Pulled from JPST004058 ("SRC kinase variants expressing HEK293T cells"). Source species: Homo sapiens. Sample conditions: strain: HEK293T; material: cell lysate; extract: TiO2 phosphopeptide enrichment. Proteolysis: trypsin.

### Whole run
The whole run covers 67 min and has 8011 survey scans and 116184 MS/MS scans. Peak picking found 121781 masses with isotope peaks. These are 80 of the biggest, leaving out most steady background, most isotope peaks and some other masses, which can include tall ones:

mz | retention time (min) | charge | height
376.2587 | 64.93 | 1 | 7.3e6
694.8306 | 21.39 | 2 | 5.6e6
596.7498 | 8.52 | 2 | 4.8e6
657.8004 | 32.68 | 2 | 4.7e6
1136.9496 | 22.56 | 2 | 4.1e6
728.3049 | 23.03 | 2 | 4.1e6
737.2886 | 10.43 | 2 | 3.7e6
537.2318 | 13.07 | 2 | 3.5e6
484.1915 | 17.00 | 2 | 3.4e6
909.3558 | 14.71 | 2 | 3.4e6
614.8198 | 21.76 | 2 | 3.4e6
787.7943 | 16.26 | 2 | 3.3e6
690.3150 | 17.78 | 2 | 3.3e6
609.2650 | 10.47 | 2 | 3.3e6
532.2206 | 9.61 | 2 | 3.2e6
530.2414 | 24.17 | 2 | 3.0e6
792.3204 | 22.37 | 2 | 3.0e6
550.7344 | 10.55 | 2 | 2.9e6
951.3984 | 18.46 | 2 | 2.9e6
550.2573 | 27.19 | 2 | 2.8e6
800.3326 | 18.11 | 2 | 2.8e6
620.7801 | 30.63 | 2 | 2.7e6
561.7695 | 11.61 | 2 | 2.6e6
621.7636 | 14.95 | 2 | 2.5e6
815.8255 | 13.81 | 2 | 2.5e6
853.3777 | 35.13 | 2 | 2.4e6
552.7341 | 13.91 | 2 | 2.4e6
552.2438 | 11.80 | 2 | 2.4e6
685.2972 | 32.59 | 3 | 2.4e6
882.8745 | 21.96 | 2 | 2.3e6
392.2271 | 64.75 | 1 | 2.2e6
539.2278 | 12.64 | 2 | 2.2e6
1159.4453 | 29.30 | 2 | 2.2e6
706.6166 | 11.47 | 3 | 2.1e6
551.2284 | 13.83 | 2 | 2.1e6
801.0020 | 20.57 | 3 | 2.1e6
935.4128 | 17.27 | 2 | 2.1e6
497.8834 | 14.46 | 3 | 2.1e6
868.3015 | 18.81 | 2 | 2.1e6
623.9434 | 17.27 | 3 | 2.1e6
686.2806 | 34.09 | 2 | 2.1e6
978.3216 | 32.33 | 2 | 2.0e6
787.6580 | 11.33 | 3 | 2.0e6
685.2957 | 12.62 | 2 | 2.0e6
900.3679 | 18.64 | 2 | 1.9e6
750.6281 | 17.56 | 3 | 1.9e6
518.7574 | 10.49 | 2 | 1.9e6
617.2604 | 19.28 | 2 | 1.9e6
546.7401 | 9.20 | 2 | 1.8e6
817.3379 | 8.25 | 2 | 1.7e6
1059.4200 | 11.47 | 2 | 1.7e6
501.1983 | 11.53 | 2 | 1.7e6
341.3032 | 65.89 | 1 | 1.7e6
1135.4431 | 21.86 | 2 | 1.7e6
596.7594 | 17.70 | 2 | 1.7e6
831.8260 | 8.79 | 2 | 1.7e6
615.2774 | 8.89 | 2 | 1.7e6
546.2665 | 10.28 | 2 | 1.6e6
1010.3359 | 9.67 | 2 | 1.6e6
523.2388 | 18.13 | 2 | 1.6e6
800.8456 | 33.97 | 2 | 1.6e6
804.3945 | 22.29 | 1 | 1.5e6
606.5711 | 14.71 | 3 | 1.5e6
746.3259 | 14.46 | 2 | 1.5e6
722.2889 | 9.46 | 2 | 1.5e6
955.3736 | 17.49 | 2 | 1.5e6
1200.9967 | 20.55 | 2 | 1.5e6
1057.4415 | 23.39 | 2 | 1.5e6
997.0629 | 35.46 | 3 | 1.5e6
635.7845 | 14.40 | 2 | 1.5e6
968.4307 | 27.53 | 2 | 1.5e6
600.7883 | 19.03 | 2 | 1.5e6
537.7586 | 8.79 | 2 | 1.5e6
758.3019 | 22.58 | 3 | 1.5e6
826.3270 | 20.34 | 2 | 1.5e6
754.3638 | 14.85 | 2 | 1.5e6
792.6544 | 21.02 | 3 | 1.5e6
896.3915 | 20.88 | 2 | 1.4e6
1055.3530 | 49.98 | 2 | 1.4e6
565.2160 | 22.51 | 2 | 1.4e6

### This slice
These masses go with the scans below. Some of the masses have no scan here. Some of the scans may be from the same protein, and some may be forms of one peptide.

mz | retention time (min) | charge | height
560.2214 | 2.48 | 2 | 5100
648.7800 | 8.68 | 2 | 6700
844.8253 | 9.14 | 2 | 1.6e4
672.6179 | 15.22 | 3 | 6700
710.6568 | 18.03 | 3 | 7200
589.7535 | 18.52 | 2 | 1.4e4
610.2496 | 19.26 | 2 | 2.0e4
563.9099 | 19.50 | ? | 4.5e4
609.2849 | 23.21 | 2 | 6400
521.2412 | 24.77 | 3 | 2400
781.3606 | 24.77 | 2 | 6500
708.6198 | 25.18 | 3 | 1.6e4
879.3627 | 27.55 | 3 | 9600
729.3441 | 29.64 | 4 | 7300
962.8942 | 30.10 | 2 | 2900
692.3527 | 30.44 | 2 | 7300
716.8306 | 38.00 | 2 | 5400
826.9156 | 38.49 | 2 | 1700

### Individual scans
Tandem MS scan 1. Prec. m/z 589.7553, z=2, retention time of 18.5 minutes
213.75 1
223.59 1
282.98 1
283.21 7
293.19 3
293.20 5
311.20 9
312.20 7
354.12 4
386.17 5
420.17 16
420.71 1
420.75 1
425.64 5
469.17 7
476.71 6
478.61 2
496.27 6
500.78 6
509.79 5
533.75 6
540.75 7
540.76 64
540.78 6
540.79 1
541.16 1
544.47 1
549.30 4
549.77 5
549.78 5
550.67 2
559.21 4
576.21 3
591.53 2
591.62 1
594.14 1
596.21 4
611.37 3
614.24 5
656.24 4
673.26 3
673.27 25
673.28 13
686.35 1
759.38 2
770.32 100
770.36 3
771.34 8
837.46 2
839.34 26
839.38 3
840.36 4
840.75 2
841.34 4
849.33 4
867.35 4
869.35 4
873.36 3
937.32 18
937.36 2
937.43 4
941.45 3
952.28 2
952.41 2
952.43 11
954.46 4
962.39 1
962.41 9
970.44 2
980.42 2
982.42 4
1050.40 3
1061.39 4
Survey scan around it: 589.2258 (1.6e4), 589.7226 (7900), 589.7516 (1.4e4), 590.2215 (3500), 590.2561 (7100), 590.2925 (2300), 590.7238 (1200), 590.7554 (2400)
Identified fragments: y4 at 576.21 | y5 +P at 673.27 | y6 +P at 770.32 | y7 +S(ph) at 937.32 | y7 2+ at 469.17 | y8 +I at 1050.40 | y5-NH3 at 656.24 | y7-H3PO4 at 839.34 | y7-H3PO4 2+ at 420.17 | y8-H3PO4 at 952.43 | y8-H3PO4 2+ at 476.71 | b3-H3PO4 at 311.20 | precursor-H3PO4 2+ at 540.76 | PPSY(ph)A internal at 596.21
First choice: KIS(ph)PPSY(ph)AR (firm)

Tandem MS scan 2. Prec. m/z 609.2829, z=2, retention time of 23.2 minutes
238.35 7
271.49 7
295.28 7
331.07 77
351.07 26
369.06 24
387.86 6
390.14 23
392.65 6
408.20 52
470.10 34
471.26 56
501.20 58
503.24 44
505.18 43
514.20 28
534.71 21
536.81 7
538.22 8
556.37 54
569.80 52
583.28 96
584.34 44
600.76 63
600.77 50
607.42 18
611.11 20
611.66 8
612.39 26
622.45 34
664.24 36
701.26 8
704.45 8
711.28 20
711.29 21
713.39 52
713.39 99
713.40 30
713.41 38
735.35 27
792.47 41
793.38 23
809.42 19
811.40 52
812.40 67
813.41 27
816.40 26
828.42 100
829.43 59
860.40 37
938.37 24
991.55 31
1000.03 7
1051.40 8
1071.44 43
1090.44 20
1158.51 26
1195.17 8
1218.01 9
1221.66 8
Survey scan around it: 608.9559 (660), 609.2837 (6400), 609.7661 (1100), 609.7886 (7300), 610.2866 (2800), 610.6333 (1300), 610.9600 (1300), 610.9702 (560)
Identified fragments: y2 +Y(ph)K at 390.14 | y3 +D at 505.18 | b4 at 471.26 | b5 +L at 584.34 | b6 +E at 713.39 | b7 +D at 828.42 | b8 +Y(ph) at 1071.44 | b7-NH3 at 811.40 | precursor-NH3 2+ at 600.77
First choice: RSLNLEDY(ph)K (firm)

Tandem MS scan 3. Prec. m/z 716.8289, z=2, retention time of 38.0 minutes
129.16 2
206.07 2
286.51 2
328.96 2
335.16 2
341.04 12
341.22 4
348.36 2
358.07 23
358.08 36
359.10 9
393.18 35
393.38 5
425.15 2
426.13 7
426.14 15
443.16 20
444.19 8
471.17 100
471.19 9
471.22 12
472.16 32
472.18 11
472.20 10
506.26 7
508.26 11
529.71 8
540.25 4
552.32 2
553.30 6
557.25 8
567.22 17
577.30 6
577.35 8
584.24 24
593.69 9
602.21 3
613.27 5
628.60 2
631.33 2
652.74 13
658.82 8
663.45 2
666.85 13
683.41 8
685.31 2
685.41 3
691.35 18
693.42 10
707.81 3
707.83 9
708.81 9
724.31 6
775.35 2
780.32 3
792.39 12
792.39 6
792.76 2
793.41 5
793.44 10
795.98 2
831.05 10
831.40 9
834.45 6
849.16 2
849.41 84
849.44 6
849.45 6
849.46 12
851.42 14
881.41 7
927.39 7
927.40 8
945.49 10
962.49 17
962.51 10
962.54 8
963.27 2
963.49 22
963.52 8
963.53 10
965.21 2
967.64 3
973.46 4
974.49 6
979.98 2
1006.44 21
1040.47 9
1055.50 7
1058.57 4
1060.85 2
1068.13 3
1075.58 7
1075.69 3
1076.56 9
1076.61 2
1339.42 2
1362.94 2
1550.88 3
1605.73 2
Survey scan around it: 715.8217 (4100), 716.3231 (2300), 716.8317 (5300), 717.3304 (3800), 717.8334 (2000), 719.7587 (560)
Identified fragments: y3 +MDK at 393.18 | y4 +I at 506.26 | y5 +A at 577.30 | y6 +N at 691.35 | y7 +T at 792.39 | y8 +G at 849.41 | y9 +L at 962.49 | y10 +I at 1075.58 | b2 +Y(ph)N at 358.08 | b3 +I at 471.17 | b4 +L at 584.24 | b8 at 927.40 | b9 +I at 1040.47 | y8-H2O at 831.40 | y9-NH3 at 945.49 | y10-NH3 at 1058.57 | b4-NH3 at 567.22 | b6-H2O at 724.31 | a3 at 443.16 | precursor-H2O 2+ at 707.83 | NIL internal at 341.22
First choice: Y(ph)NILGTNAIMDK (firm)

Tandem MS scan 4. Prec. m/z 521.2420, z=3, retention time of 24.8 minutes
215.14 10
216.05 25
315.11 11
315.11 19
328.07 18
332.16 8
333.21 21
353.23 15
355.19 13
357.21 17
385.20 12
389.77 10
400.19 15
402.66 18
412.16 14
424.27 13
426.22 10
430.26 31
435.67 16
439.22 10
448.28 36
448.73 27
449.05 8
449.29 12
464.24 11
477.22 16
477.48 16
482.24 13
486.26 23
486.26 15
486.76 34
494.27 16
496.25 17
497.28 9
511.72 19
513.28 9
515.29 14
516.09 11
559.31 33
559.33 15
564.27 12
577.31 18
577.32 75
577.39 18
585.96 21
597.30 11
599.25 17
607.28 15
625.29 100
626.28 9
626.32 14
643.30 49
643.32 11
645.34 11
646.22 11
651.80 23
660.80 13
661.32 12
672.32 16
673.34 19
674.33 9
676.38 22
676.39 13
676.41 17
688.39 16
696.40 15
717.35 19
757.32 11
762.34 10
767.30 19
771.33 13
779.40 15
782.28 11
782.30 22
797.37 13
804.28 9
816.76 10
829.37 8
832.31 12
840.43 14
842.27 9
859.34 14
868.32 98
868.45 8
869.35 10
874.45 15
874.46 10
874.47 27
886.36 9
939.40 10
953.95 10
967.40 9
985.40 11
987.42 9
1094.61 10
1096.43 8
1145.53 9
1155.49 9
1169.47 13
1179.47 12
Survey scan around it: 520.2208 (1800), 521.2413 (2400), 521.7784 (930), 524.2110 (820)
Identified fragments: y4 at 448.28 | y5 +E at 577.32 | y6 +V at 676.39 | b5 at 643.30 | b7 +Y(ph)V at 985.40 | y4-H2O at 430.26 | y5-H2O at 559.31 | b4-H2O at 496.25 | b5-H2O at 625.29 | b5-NH3 at 626.28 | b6-H2O at 868.32 | b7-H2O at 967.40 | b8-H2O at 1096.43 | b9-H2O 2+ at 599.25 | a2 at 215.14
First choice: EIRDEY(ph)VETLSK (good)

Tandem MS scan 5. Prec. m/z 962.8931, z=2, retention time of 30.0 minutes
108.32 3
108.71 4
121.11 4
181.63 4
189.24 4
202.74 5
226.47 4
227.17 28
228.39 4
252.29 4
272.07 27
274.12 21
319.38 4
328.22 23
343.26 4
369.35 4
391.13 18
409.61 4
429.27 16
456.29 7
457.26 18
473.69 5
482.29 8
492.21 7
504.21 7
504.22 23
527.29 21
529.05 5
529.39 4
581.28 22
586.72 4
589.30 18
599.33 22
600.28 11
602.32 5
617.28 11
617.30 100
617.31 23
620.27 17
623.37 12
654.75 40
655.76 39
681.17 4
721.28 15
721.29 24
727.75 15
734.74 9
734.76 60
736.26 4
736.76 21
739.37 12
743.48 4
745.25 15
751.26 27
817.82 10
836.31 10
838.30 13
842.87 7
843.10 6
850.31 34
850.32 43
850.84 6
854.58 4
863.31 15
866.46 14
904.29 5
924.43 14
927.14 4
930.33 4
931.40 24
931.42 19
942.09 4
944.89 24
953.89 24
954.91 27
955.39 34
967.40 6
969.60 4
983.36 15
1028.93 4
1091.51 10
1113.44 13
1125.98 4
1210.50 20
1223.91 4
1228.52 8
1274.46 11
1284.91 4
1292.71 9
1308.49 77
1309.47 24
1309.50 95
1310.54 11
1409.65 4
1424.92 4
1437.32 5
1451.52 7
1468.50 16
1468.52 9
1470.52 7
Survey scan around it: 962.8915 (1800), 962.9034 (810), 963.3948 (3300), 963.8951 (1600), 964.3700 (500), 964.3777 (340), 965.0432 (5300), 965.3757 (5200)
Identified fragments: y5 at 721.28 | y6 +D at 836.31 | y7 +M(ox) at 983.36 | y10 +PPM at 1308.49 | y10 2+ at 654.75 | y11 +C(cam) at 1468.52 | y11 2+ at 734.76 | b3 +LLT at 328.22 | b4 +E at 457.26 | b5 +C(cam) at 617.30 | y11-NH3 at 1451.52 | b8-H2O at 924.43 | a4 at 429.27 | a5 at 589.30 | precursor-H2O 2+ at 953.89 | TEC(cam) internal at 391.13 | LTEC(cam) internal at 504.21 | y10 isotope at 1309.50
First choice: LLTEC(cam)PPMM(ox)DTEY(ph)TK (tentative) or LLTEC(cam)PPMM(ox)DTEYT(ph)K (speculative)

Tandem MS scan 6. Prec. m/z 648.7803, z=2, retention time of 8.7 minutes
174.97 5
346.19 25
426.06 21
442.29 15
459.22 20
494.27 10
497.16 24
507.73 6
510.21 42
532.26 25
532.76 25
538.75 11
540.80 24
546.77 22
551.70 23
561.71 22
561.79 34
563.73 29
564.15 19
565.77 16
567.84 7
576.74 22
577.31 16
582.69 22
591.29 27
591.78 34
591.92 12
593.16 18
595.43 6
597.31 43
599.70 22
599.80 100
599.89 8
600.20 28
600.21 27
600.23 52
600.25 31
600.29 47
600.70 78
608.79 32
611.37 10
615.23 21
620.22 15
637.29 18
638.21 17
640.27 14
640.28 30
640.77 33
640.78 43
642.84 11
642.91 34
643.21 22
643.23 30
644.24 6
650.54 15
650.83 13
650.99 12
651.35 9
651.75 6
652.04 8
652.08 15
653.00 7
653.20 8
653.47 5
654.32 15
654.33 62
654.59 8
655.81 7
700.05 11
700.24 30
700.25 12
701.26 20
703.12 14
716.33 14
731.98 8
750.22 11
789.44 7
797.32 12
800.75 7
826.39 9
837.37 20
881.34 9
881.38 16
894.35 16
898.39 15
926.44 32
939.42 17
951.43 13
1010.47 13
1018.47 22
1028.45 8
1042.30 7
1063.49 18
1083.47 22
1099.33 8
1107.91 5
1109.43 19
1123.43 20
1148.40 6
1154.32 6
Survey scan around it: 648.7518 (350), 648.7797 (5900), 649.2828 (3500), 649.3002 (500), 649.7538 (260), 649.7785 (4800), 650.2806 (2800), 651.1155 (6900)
Identified fragments: y6 at 597.31 | y7 +G at 654.33 | b4 at 643.23 | b5 +G at 700.24 | b7 +PP at 894.35 | b10 2+ +GGN at 561.71 | a4 at 615.23 | precursor-H3PO4 2+ at 599.80 | precursor-NH3 2+ at 640.27
First choice: Y(ph)ENRGPPGGNR (good)

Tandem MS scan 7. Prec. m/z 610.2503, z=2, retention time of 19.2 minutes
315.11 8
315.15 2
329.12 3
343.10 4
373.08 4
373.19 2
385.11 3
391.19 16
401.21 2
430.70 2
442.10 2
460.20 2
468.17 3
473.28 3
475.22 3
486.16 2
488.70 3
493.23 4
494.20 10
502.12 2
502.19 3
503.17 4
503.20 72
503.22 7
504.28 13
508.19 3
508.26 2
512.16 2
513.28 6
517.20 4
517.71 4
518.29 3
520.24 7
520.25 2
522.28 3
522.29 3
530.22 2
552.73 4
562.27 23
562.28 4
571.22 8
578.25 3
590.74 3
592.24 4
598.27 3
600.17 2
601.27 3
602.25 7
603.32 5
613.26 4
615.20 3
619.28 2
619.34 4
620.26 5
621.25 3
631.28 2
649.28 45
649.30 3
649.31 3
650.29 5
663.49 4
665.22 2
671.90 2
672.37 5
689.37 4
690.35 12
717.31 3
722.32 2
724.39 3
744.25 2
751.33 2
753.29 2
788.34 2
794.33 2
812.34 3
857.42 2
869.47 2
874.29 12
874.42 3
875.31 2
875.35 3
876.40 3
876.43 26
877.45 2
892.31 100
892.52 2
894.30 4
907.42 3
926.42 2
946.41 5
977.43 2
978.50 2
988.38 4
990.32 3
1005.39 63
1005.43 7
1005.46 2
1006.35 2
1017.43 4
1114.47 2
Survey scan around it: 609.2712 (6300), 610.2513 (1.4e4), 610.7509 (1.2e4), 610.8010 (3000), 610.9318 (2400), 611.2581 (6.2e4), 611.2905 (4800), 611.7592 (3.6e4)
Identified fragments: y3 +ESR at 391.19 | y4 +E at 520.24 | y5 +E at 649.28 | y6 +Y(ph) at 892.31 | y7 +I at 1005.39 | y7 2+ at 503.20 | y8 2+ +V at 552.73 | b4 at 571.22 | y6-H2O at 874.29 | y7-H2O 2+ at 494.20 | Y(ph)E internal at 373.08 | Y(ph)EE internal at 502.12
First choice: DVIY(ph)EEESR (firm)

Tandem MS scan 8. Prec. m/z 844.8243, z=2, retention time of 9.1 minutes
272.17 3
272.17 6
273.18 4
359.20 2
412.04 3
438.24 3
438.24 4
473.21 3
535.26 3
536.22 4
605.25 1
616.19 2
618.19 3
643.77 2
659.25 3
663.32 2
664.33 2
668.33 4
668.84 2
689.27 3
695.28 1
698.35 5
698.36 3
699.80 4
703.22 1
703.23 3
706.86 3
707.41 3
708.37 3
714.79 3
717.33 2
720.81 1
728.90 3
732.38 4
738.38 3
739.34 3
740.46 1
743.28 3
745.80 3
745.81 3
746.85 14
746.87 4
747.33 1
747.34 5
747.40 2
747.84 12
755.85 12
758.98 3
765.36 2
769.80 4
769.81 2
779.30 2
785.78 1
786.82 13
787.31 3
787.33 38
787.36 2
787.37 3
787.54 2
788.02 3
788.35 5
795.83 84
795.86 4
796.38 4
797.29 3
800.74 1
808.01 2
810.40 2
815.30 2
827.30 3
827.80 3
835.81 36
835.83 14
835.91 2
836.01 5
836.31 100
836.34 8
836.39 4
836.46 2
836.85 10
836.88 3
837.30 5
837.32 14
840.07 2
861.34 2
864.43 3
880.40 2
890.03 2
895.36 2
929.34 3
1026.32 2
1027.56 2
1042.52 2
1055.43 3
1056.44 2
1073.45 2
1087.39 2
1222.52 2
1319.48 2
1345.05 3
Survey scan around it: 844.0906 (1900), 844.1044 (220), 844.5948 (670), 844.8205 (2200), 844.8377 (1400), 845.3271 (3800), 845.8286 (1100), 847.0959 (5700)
Identified fragments: y2 +PR at 272.17 | y4 +PS(ph) at 536.22 | y5 +S(ph) at 703.22 | y7 +S(ph)R at 1026.32 | b4 at 535.26 | b5 +Q at 663.32 | y4-H3PO4 at 438.24 | y5-H3PO4 at 605.25 | b8-H3PO4 at 1055.43 | b10-H3PO4 at 1319.48 | precursor-H3PO4 2+ at 795.83 | precursor-H2O 2+ at 835.81 | precursor-NH3 2+ at 836.31
First choice: QYSRQS(ph)RS(ph)PS(ph)PR (tentative)

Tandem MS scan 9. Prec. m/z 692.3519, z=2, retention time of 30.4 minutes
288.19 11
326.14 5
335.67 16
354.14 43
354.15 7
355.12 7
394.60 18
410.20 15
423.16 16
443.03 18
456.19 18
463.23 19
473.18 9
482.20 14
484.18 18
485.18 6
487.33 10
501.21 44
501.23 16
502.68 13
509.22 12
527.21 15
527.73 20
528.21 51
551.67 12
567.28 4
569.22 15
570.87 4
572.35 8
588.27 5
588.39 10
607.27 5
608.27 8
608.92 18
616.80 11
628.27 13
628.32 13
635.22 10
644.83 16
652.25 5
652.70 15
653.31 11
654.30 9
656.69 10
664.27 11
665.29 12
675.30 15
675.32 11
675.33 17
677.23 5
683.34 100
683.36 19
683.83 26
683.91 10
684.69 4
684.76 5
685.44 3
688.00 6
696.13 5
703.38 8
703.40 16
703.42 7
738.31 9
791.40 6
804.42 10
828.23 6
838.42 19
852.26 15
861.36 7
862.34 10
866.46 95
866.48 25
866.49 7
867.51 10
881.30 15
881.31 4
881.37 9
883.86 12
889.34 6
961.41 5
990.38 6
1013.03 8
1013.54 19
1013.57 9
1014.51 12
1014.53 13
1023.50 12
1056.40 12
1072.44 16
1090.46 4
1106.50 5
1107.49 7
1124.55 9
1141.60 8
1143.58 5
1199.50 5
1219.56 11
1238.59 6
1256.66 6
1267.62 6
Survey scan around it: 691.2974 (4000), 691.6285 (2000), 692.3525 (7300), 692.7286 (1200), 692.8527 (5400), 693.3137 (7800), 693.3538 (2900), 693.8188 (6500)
Identified fragments: y4 at 487.33 | y6 +DT at 703.40 | y7 +Y at 866.46 | y8 +F at 1013.54 | y9 +Q at 1141.60 | y10 2+ +N at 628.32 | y9-NH3 at 1124.55 | b3-NH3 at 354.14 | b4-NH3 at 501.21 | b5-NH3 at 664.27 | b9-H2O at 1106.50 | b9-NH3 at 1107.49 | precursor-H2O 2+ at 683.34 | precursor-NH3 2+ at 683.83
First choice: QNQFYDTQVIK (firm)

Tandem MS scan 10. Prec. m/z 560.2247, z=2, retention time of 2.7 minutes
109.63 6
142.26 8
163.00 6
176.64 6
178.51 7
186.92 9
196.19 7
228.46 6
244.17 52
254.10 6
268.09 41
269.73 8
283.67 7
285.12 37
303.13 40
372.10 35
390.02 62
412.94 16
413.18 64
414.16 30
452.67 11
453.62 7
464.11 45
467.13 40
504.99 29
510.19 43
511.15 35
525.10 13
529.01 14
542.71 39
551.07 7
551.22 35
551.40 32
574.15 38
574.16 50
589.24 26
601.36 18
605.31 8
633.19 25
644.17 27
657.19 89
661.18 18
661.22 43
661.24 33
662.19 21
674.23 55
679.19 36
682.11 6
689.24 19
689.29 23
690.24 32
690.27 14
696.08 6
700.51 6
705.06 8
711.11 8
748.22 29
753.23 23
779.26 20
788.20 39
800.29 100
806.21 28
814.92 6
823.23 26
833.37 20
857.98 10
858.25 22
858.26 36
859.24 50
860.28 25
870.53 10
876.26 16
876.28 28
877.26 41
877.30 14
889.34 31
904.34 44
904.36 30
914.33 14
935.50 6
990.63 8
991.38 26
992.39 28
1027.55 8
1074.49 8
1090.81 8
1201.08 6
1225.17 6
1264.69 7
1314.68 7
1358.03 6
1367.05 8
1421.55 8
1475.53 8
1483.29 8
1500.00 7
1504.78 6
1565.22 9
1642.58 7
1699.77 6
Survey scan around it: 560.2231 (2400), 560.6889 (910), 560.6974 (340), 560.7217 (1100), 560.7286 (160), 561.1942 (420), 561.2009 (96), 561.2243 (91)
Identified fragments: y2 +PK at 244.17 | y5 +Y(ph)SD at 689.24 | y7 +SQ at 904.34 | y7 2+ at 452.67 | y8 +S at 991.38 | b3 +QSS at 303.13 | b5 +QY(ph) at 674.23 | b7 +SD at 876.28 | y6-NH3 at 800.29 | b3-H2O at 285.12 | b4-H2O at 413.18 | b4-NH3 at 414.16 | b5-NH3 at 657.19 | b7-H2O at 858.26 | b7-NH3 at 859.24 | precursor-H2O 2+ at 551.22
First choice: QSSQY(ph)SDPK (firm)

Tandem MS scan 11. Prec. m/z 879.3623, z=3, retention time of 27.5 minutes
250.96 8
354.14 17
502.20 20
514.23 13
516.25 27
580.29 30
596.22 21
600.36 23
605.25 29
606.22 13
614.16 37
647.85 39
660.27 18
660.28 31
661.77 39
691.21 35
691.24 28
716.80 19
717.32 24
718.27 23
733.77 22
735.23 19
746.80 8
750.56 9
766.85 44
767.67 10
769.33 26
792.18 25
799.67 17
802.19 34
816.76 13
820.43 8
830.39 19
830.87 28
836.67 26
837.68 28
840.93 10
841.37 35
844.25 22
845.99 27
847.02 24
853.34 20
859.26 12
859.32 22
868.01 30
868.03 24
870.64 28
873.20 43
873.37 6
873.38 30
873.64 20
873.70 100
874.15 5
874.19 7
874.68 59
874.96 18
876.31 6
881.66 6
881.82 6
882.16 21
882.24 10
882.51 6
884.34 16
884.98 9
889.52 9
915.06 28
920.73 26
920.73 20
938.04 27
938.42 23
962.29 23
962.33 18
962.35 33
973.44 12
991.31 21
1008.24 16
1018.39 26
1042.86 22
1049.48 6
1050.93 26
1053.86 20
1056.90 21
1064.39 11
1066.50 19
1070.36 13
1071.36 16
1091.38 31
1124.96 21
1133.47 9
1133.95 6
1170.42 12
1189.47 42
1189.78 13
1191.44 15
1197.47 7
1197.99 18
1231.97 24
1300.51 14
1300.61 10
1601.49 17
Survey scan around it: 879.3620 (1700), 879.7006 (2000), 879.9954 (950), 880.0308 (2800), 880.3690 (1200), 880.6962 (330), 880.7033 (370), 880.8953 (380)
Identified fragments: y5 at 691.24 | y9 at 1191.44 | y9 2+ at 596.22 | y10 2+ +K at 660.27 | y11 2+ +I at 716.80 | y13 2+ +QV at 830.39 | y15 2+ +DT at 938.42 | y17 2+ +FY(ph) at 1133.47 | y18 2+ +Q at 1197.47 | b6 at 876.31 | b15 2+ at 973.44 | y16-H2O 2+ at 1050.93 | y17-NH3 2+ at 1124.96 | b3-NH3 at 354.14 | b6-NH3 at 859.26 | b10-NH3 at 1300.51 | precursor-H2O 3+ at 873.37 | precursor-NH3 3+ at 873.70
First choice: QNQFY(ph)DTQVIKQENESGY(ph)ER (good)

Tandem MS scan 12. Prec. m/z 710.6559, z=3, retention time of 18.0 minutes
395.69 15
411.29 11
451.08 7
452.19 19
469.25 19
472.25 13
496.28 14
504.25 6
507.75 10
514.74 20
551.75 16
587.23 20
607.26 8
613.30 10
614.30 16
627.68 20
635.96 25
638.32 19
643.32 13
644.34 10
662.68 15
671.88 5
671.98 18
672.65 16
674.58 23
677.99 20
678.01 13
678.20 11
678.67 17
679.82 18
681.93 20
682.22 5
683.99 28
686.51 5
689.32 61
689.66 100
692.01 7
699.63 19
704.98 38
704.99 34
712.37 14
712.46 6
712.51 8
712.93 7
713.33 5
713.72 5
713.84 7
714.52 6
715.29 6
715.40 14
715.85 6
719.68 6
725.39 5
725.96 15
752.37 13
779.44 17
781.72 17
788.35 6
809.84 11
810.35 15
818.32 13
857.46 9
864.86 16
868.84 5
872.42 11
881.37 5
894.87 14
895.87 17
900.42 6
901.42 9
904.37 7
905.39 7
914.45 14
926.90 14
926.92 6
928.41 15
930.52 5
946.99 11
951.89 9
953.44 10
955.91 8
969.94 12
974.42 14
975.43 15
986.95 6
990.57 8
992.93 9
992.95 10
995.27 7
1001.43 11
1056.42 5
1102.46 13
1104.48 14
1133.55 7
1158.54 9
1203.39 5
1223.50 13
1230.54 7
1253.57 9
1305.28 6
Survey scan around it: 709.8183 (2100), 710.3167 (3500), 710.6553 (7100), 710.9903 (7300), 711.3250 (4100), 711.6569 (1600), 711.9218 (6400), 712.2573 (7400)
Identified fragments: y4 at 504.25 | y6 2+ +Y(ph)R at 452.19 | y7 +A at 974.42 | y8 +Q at 1102.46 | y9 +Q at 1230.54 | b4 at 496.28 | b5 +M(ox) at 643.32 | b7 +EQ at 900.42 | b8 2+ +Q at 514.74 | b10 2+ +QA at 614.30 | b14 2+ at 926.90 | y9-NH3 2+ at 607.26 | precursor-H3PO4 3+ at 677.99 | precursor-CH4SO 3+ at 689.32 | precursor-NH3 3+ at 704.98 | precursor-CH4SO 3+ isotope at 689.66 | y7 isotope at 975.43
First choice: RPLEM(ox)EQQQAY(ph)RPEMK (firm)

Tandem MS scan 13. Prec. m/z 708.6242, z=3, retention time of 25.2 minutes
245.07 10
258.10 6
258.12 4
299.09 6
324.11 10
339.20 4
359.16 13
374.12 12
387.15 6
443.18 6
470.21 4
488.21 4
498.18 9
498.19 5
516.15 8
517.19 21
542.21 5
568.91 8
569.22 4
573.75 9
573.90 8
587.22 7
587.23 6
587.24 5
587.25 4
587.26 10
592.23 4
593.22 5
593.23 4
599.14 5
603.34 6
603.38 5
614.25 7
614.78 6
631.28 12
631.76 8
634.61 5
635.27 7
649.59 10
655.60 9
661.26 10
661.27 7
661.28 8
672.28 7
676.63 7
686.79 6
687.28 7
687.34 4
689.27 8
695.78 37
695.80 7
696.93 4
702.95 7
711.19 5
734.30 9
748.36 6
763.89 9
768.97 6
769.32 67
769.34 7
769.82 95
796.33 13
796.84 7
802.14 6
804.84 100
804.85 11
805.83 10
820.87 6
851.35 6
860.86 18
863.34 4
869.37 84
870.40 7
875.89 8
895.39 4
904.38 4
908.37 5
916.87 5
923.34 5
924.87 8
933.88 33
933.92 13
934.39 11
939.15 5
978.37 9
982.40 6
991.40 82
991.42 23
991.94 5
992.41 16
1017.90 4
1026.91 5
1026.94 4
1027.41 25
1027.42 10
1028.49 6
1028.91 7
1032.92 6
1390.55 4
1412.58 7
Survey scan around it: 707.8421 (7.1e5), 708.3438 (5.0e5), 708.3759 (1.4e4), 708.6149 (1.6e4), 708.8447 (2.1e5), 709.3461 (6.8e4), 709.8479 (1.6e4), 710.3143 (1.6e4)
Identified fragments: y4 at 687.34 | y8 2+ at 573.75 | y10 +ED at 1390.55 | y10 2+ at 695.78 | y11 2+ +F at 769.32 | y12 2+ +A at 804.84 | y13 2+ +E at 869.37 | y14 2+ +E at 933.88 | y15 2+ +D at 991.40 | y15 3+ at 661.26 | y16 2+ +A at 1026.91 | b3 +AAD at 258.10 | b4 +E at 387.15 | b6 +EA at 587.23 | b7 +F at 734.30 | b8 +E at 863.34 | b9 +D at 978.37 | y10-H2O 2+ at 686.79 | y10-NH3 2+ at 687.28 | y12-NH3 2+ at 796.33 | y13-NH3 2+ at 860.86 | y14-H2O 2+ at 924.87 | y15-H2O 2+ at 982.40 | y16-H2O 2+ at 1017.90 | b5-H2O at 498.19 | b6-H2O at 569.22 | a4 at 359.16 | precursor-NH3 3+ at 702.95 | DE internal at 245.07 | DEE internal at 374.12 | y11 2+ isotope at 769.82 | y16 2+ isotope at 1027.42
First choice: AADEEAFEDNSEEY(ph)IRR (firm)

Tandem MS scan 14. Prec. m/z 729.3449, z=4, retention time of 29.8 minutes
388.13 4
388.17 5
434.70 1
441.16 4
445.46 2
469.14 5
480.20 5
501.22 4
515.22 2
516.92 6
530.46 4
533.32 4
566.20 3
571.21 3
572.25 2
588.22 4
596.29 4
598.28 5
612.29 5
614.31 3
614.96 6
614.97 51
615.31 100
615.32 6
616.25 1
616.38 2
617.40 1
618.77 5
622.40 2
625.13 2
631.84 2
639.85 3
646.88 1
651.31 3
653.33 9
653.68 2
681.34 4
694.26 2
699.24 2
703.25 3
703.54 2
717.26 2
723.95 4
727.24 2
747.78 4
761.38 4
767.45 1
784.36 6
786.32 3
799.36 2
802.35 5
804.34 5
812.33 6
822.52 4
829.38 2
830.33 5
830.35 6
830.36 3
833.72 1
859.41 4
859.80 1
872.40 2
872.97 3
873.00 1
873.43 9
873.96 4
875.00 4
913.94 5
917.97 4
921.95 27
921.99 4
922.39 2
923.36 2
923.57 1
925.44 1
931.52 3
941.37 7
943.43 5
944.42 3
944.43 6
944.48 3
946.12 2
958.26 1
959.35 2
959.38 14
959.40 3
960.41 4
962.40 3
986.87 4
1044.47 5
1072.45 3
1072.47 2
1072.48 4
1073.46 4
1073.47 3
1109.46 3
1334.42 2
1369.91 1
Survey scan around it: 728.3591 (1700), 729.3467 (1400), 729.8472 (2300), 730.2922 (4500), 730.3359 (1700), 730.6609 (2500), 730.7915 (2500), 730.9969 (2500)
Identified fragments: y16 2+ at 873.43 | y17 2+ +P at 921.95 | y17 3+ at 614.97 | b5 at 588.22 | b6 +E at 717.26 | b7 +L at 830.33 | b8 +E at 959.38 | b9 +I at 1072.47 | b4-H2O at 441.16 | b6-H2O at 699.24 | b7-H2O at 812.33 | b8-H2O at 941.37 | a7 at 802.35 | a9 at 1044.47 | EEE internal at 388.13 | PQY(ph) internal at 469.14 | EEEL internal at 501.22 | PPQY(ph) internal at 566.20 | PPQY(ph)Q internal at 694.26 | y17 3+ isotope at 615.31
First choice: EAEEEELEIPPQY(ph)QAGGSGIHRPVAK (speculative) or EAEEEELEIPPQYQAGGS(ph)GIHRPVAK (speculative)

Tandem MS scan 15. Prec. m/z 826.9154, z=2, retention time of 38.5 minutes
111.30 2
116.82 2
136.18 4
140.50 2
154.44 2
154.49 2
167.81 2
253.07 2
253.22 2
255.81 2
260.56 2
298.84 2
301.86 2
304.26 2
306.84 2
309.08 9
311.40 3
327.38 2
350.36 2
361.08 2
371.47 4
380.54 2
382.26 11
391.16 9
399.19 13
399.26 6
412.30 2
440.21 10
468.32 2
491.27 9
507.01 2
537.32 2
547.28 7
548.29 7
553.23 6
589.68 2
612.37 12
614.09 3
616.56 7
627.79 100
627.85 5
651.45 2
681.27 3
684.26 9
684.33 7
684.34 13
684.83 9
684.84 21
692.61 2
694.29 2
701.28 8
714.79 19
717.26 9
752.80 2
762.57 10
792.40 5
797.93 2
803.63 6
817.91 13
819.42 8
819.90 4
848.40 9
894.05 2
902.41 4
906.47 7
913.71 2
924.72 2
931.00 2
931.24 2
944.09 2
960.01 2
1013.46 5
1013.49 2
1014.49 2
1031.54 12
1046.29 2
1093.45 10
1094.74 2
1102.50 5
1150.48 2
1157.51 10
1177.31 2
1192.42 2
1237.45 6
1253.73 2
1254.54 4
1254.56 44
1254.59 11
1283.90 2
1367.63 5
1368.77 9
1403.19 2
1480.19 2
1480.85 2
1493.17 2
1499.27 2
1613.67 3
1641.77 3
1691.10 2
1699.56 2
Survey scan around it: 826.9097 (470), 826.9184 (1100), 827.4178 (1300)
Identified fragments: y8 at 1013.46 | y10 +GS at 1157.51 | y11 +P at 1254.56 | y11 2+ at 627.79 | y12 2+ +L at 684.33 | b4 at 399.26 | precursor-H2O 2+ at 817.91 | y12 2+ isotope at 684.83
First choice: ALTLPGSSENEYIMK (good)

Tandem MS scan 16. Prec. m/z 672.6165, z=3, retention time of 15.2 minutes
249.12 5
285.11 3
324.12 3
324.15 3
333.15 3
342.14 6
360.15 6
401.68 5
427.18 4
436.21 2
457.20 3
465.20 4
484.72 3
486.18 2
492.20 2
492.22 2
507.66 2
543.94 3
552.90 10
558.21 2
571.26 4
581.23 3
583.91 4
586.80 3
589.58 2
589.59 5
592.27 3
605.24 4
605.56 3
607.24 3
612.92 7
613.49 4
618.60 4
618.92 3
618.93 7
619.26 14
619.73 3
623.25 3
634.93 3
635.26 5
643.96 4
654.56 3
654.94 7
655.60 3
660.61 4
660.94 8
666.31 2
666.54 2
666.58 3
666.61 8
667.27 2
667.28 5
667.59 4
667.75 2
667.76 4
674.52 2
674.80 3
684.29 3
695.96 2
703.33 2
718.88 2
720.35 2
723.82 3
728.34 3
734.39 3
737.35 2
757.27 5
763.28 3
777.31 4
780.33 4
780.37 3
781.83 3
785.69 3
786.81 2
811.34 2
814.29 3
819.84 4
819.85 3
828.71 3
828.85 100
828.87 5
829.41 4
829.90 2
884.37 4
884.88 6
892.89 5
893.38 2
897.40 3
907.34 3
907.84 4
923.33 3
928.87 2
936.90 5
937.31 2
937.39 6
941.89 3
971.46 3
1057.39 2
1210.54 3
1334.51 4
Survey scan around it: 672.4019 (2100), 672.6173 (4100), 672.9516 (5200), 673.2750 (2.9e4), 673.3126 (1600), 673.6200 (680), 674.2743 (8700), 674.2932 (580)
Identified fragments: y8 at 1057.39 | y10 2+ +TS at 623.25 | y13 2+ +NLS at 780.33 | y14 2+ +P at 828.85 | y15 2+ +Q at 892.89 | b4 at 360.15 | b5 +P at 457.20 | b6 +N at 571.26 | b12 2+ at 592.27 | y4-H2O at 558.21 | y14-H2O 2+ at 819.85 | y15-NH3 2+ at 884.37 | b4-H2O at 342.14 | b7-H2O at 666.31 | precursor-H2O 3+ at 666.61 | y15-NH3 2+ isotope at 884.88
First choice: GSSQPNLSTSHSEQEY(ph)GK (good)

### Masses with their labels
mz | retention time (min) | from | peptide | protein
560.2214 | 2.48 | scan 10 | QSSQY(ph)SDPK | KATNA1
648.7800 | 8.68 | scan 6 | Y(ph)ENRGPPGGNR | HNRNPUL1
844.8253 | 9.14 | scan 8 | QYSRQS(ph)RS(ph)PS(ph)PR (only a guess) | CLASRP, if the peptide is right
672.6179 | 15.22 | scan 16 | GSSQPNLSTSHSEQEY(ph)GK | EPN2 (or a close relative)
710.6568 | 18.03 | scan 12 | RPLEM(ox)EQQQAY(ph)RPEMK | HNRNPUL1
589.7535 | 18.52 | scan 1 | KIS(ph)PPSY(ph)AR | CLASRP
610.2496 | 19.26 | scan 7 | DVIY(ph)EEESR | SATB2
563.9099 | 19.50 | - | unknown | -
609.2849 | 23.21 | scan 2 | RSLNLEDY(ph)K | RTF1
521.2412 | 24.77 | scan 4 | EIRDEY(ph)VETLSK | VPS52
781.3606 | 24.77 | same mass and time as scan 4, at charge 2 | EIRDEY(ph)VETLSK | VPS52
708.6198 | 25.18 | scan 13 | AADEEAFEDNSEEY(ph)IRR | CSE1L
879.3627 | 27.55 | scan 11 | QNQFY(ph)DTQVIKQENESGY(ph)ER | HNRNPUL1
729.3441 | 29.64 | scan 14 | EAEEEELEIPPQY(ph)QAGGSGIHRPVAK (only a guess) | RRP12, if the peptide is right
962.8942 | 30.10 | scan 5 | LLTEC(cam)PPMM(ox)DTEY(ph)TK (site uncertain) | CSE1L
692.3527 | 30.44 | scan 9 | QNQFYDTQVIK | HNRNPUL1
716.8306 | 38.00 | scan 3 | Y(ph)NILGTNAIMDK | HNRNPUL1
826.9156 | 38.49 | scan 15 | ALTLPGSSENEYIMK | CSE1L

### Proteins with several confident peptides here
- Scans 3, 6, 9, 11 and 12: 5 peptides of Heterogeneous nuclear ribonucleoprotein U-like protein 1 (HNRNPUL1, Q9BUJ2). These scans cover residues 107-142, 450-461 and 629-639 of its 856 residues.
- Scans 5, 13 and 15: 3 peptides of Exportin-2 (CSE1L, P55060). These scans cover residues 356-372, 560-574 and 849-863 of its 971 residues.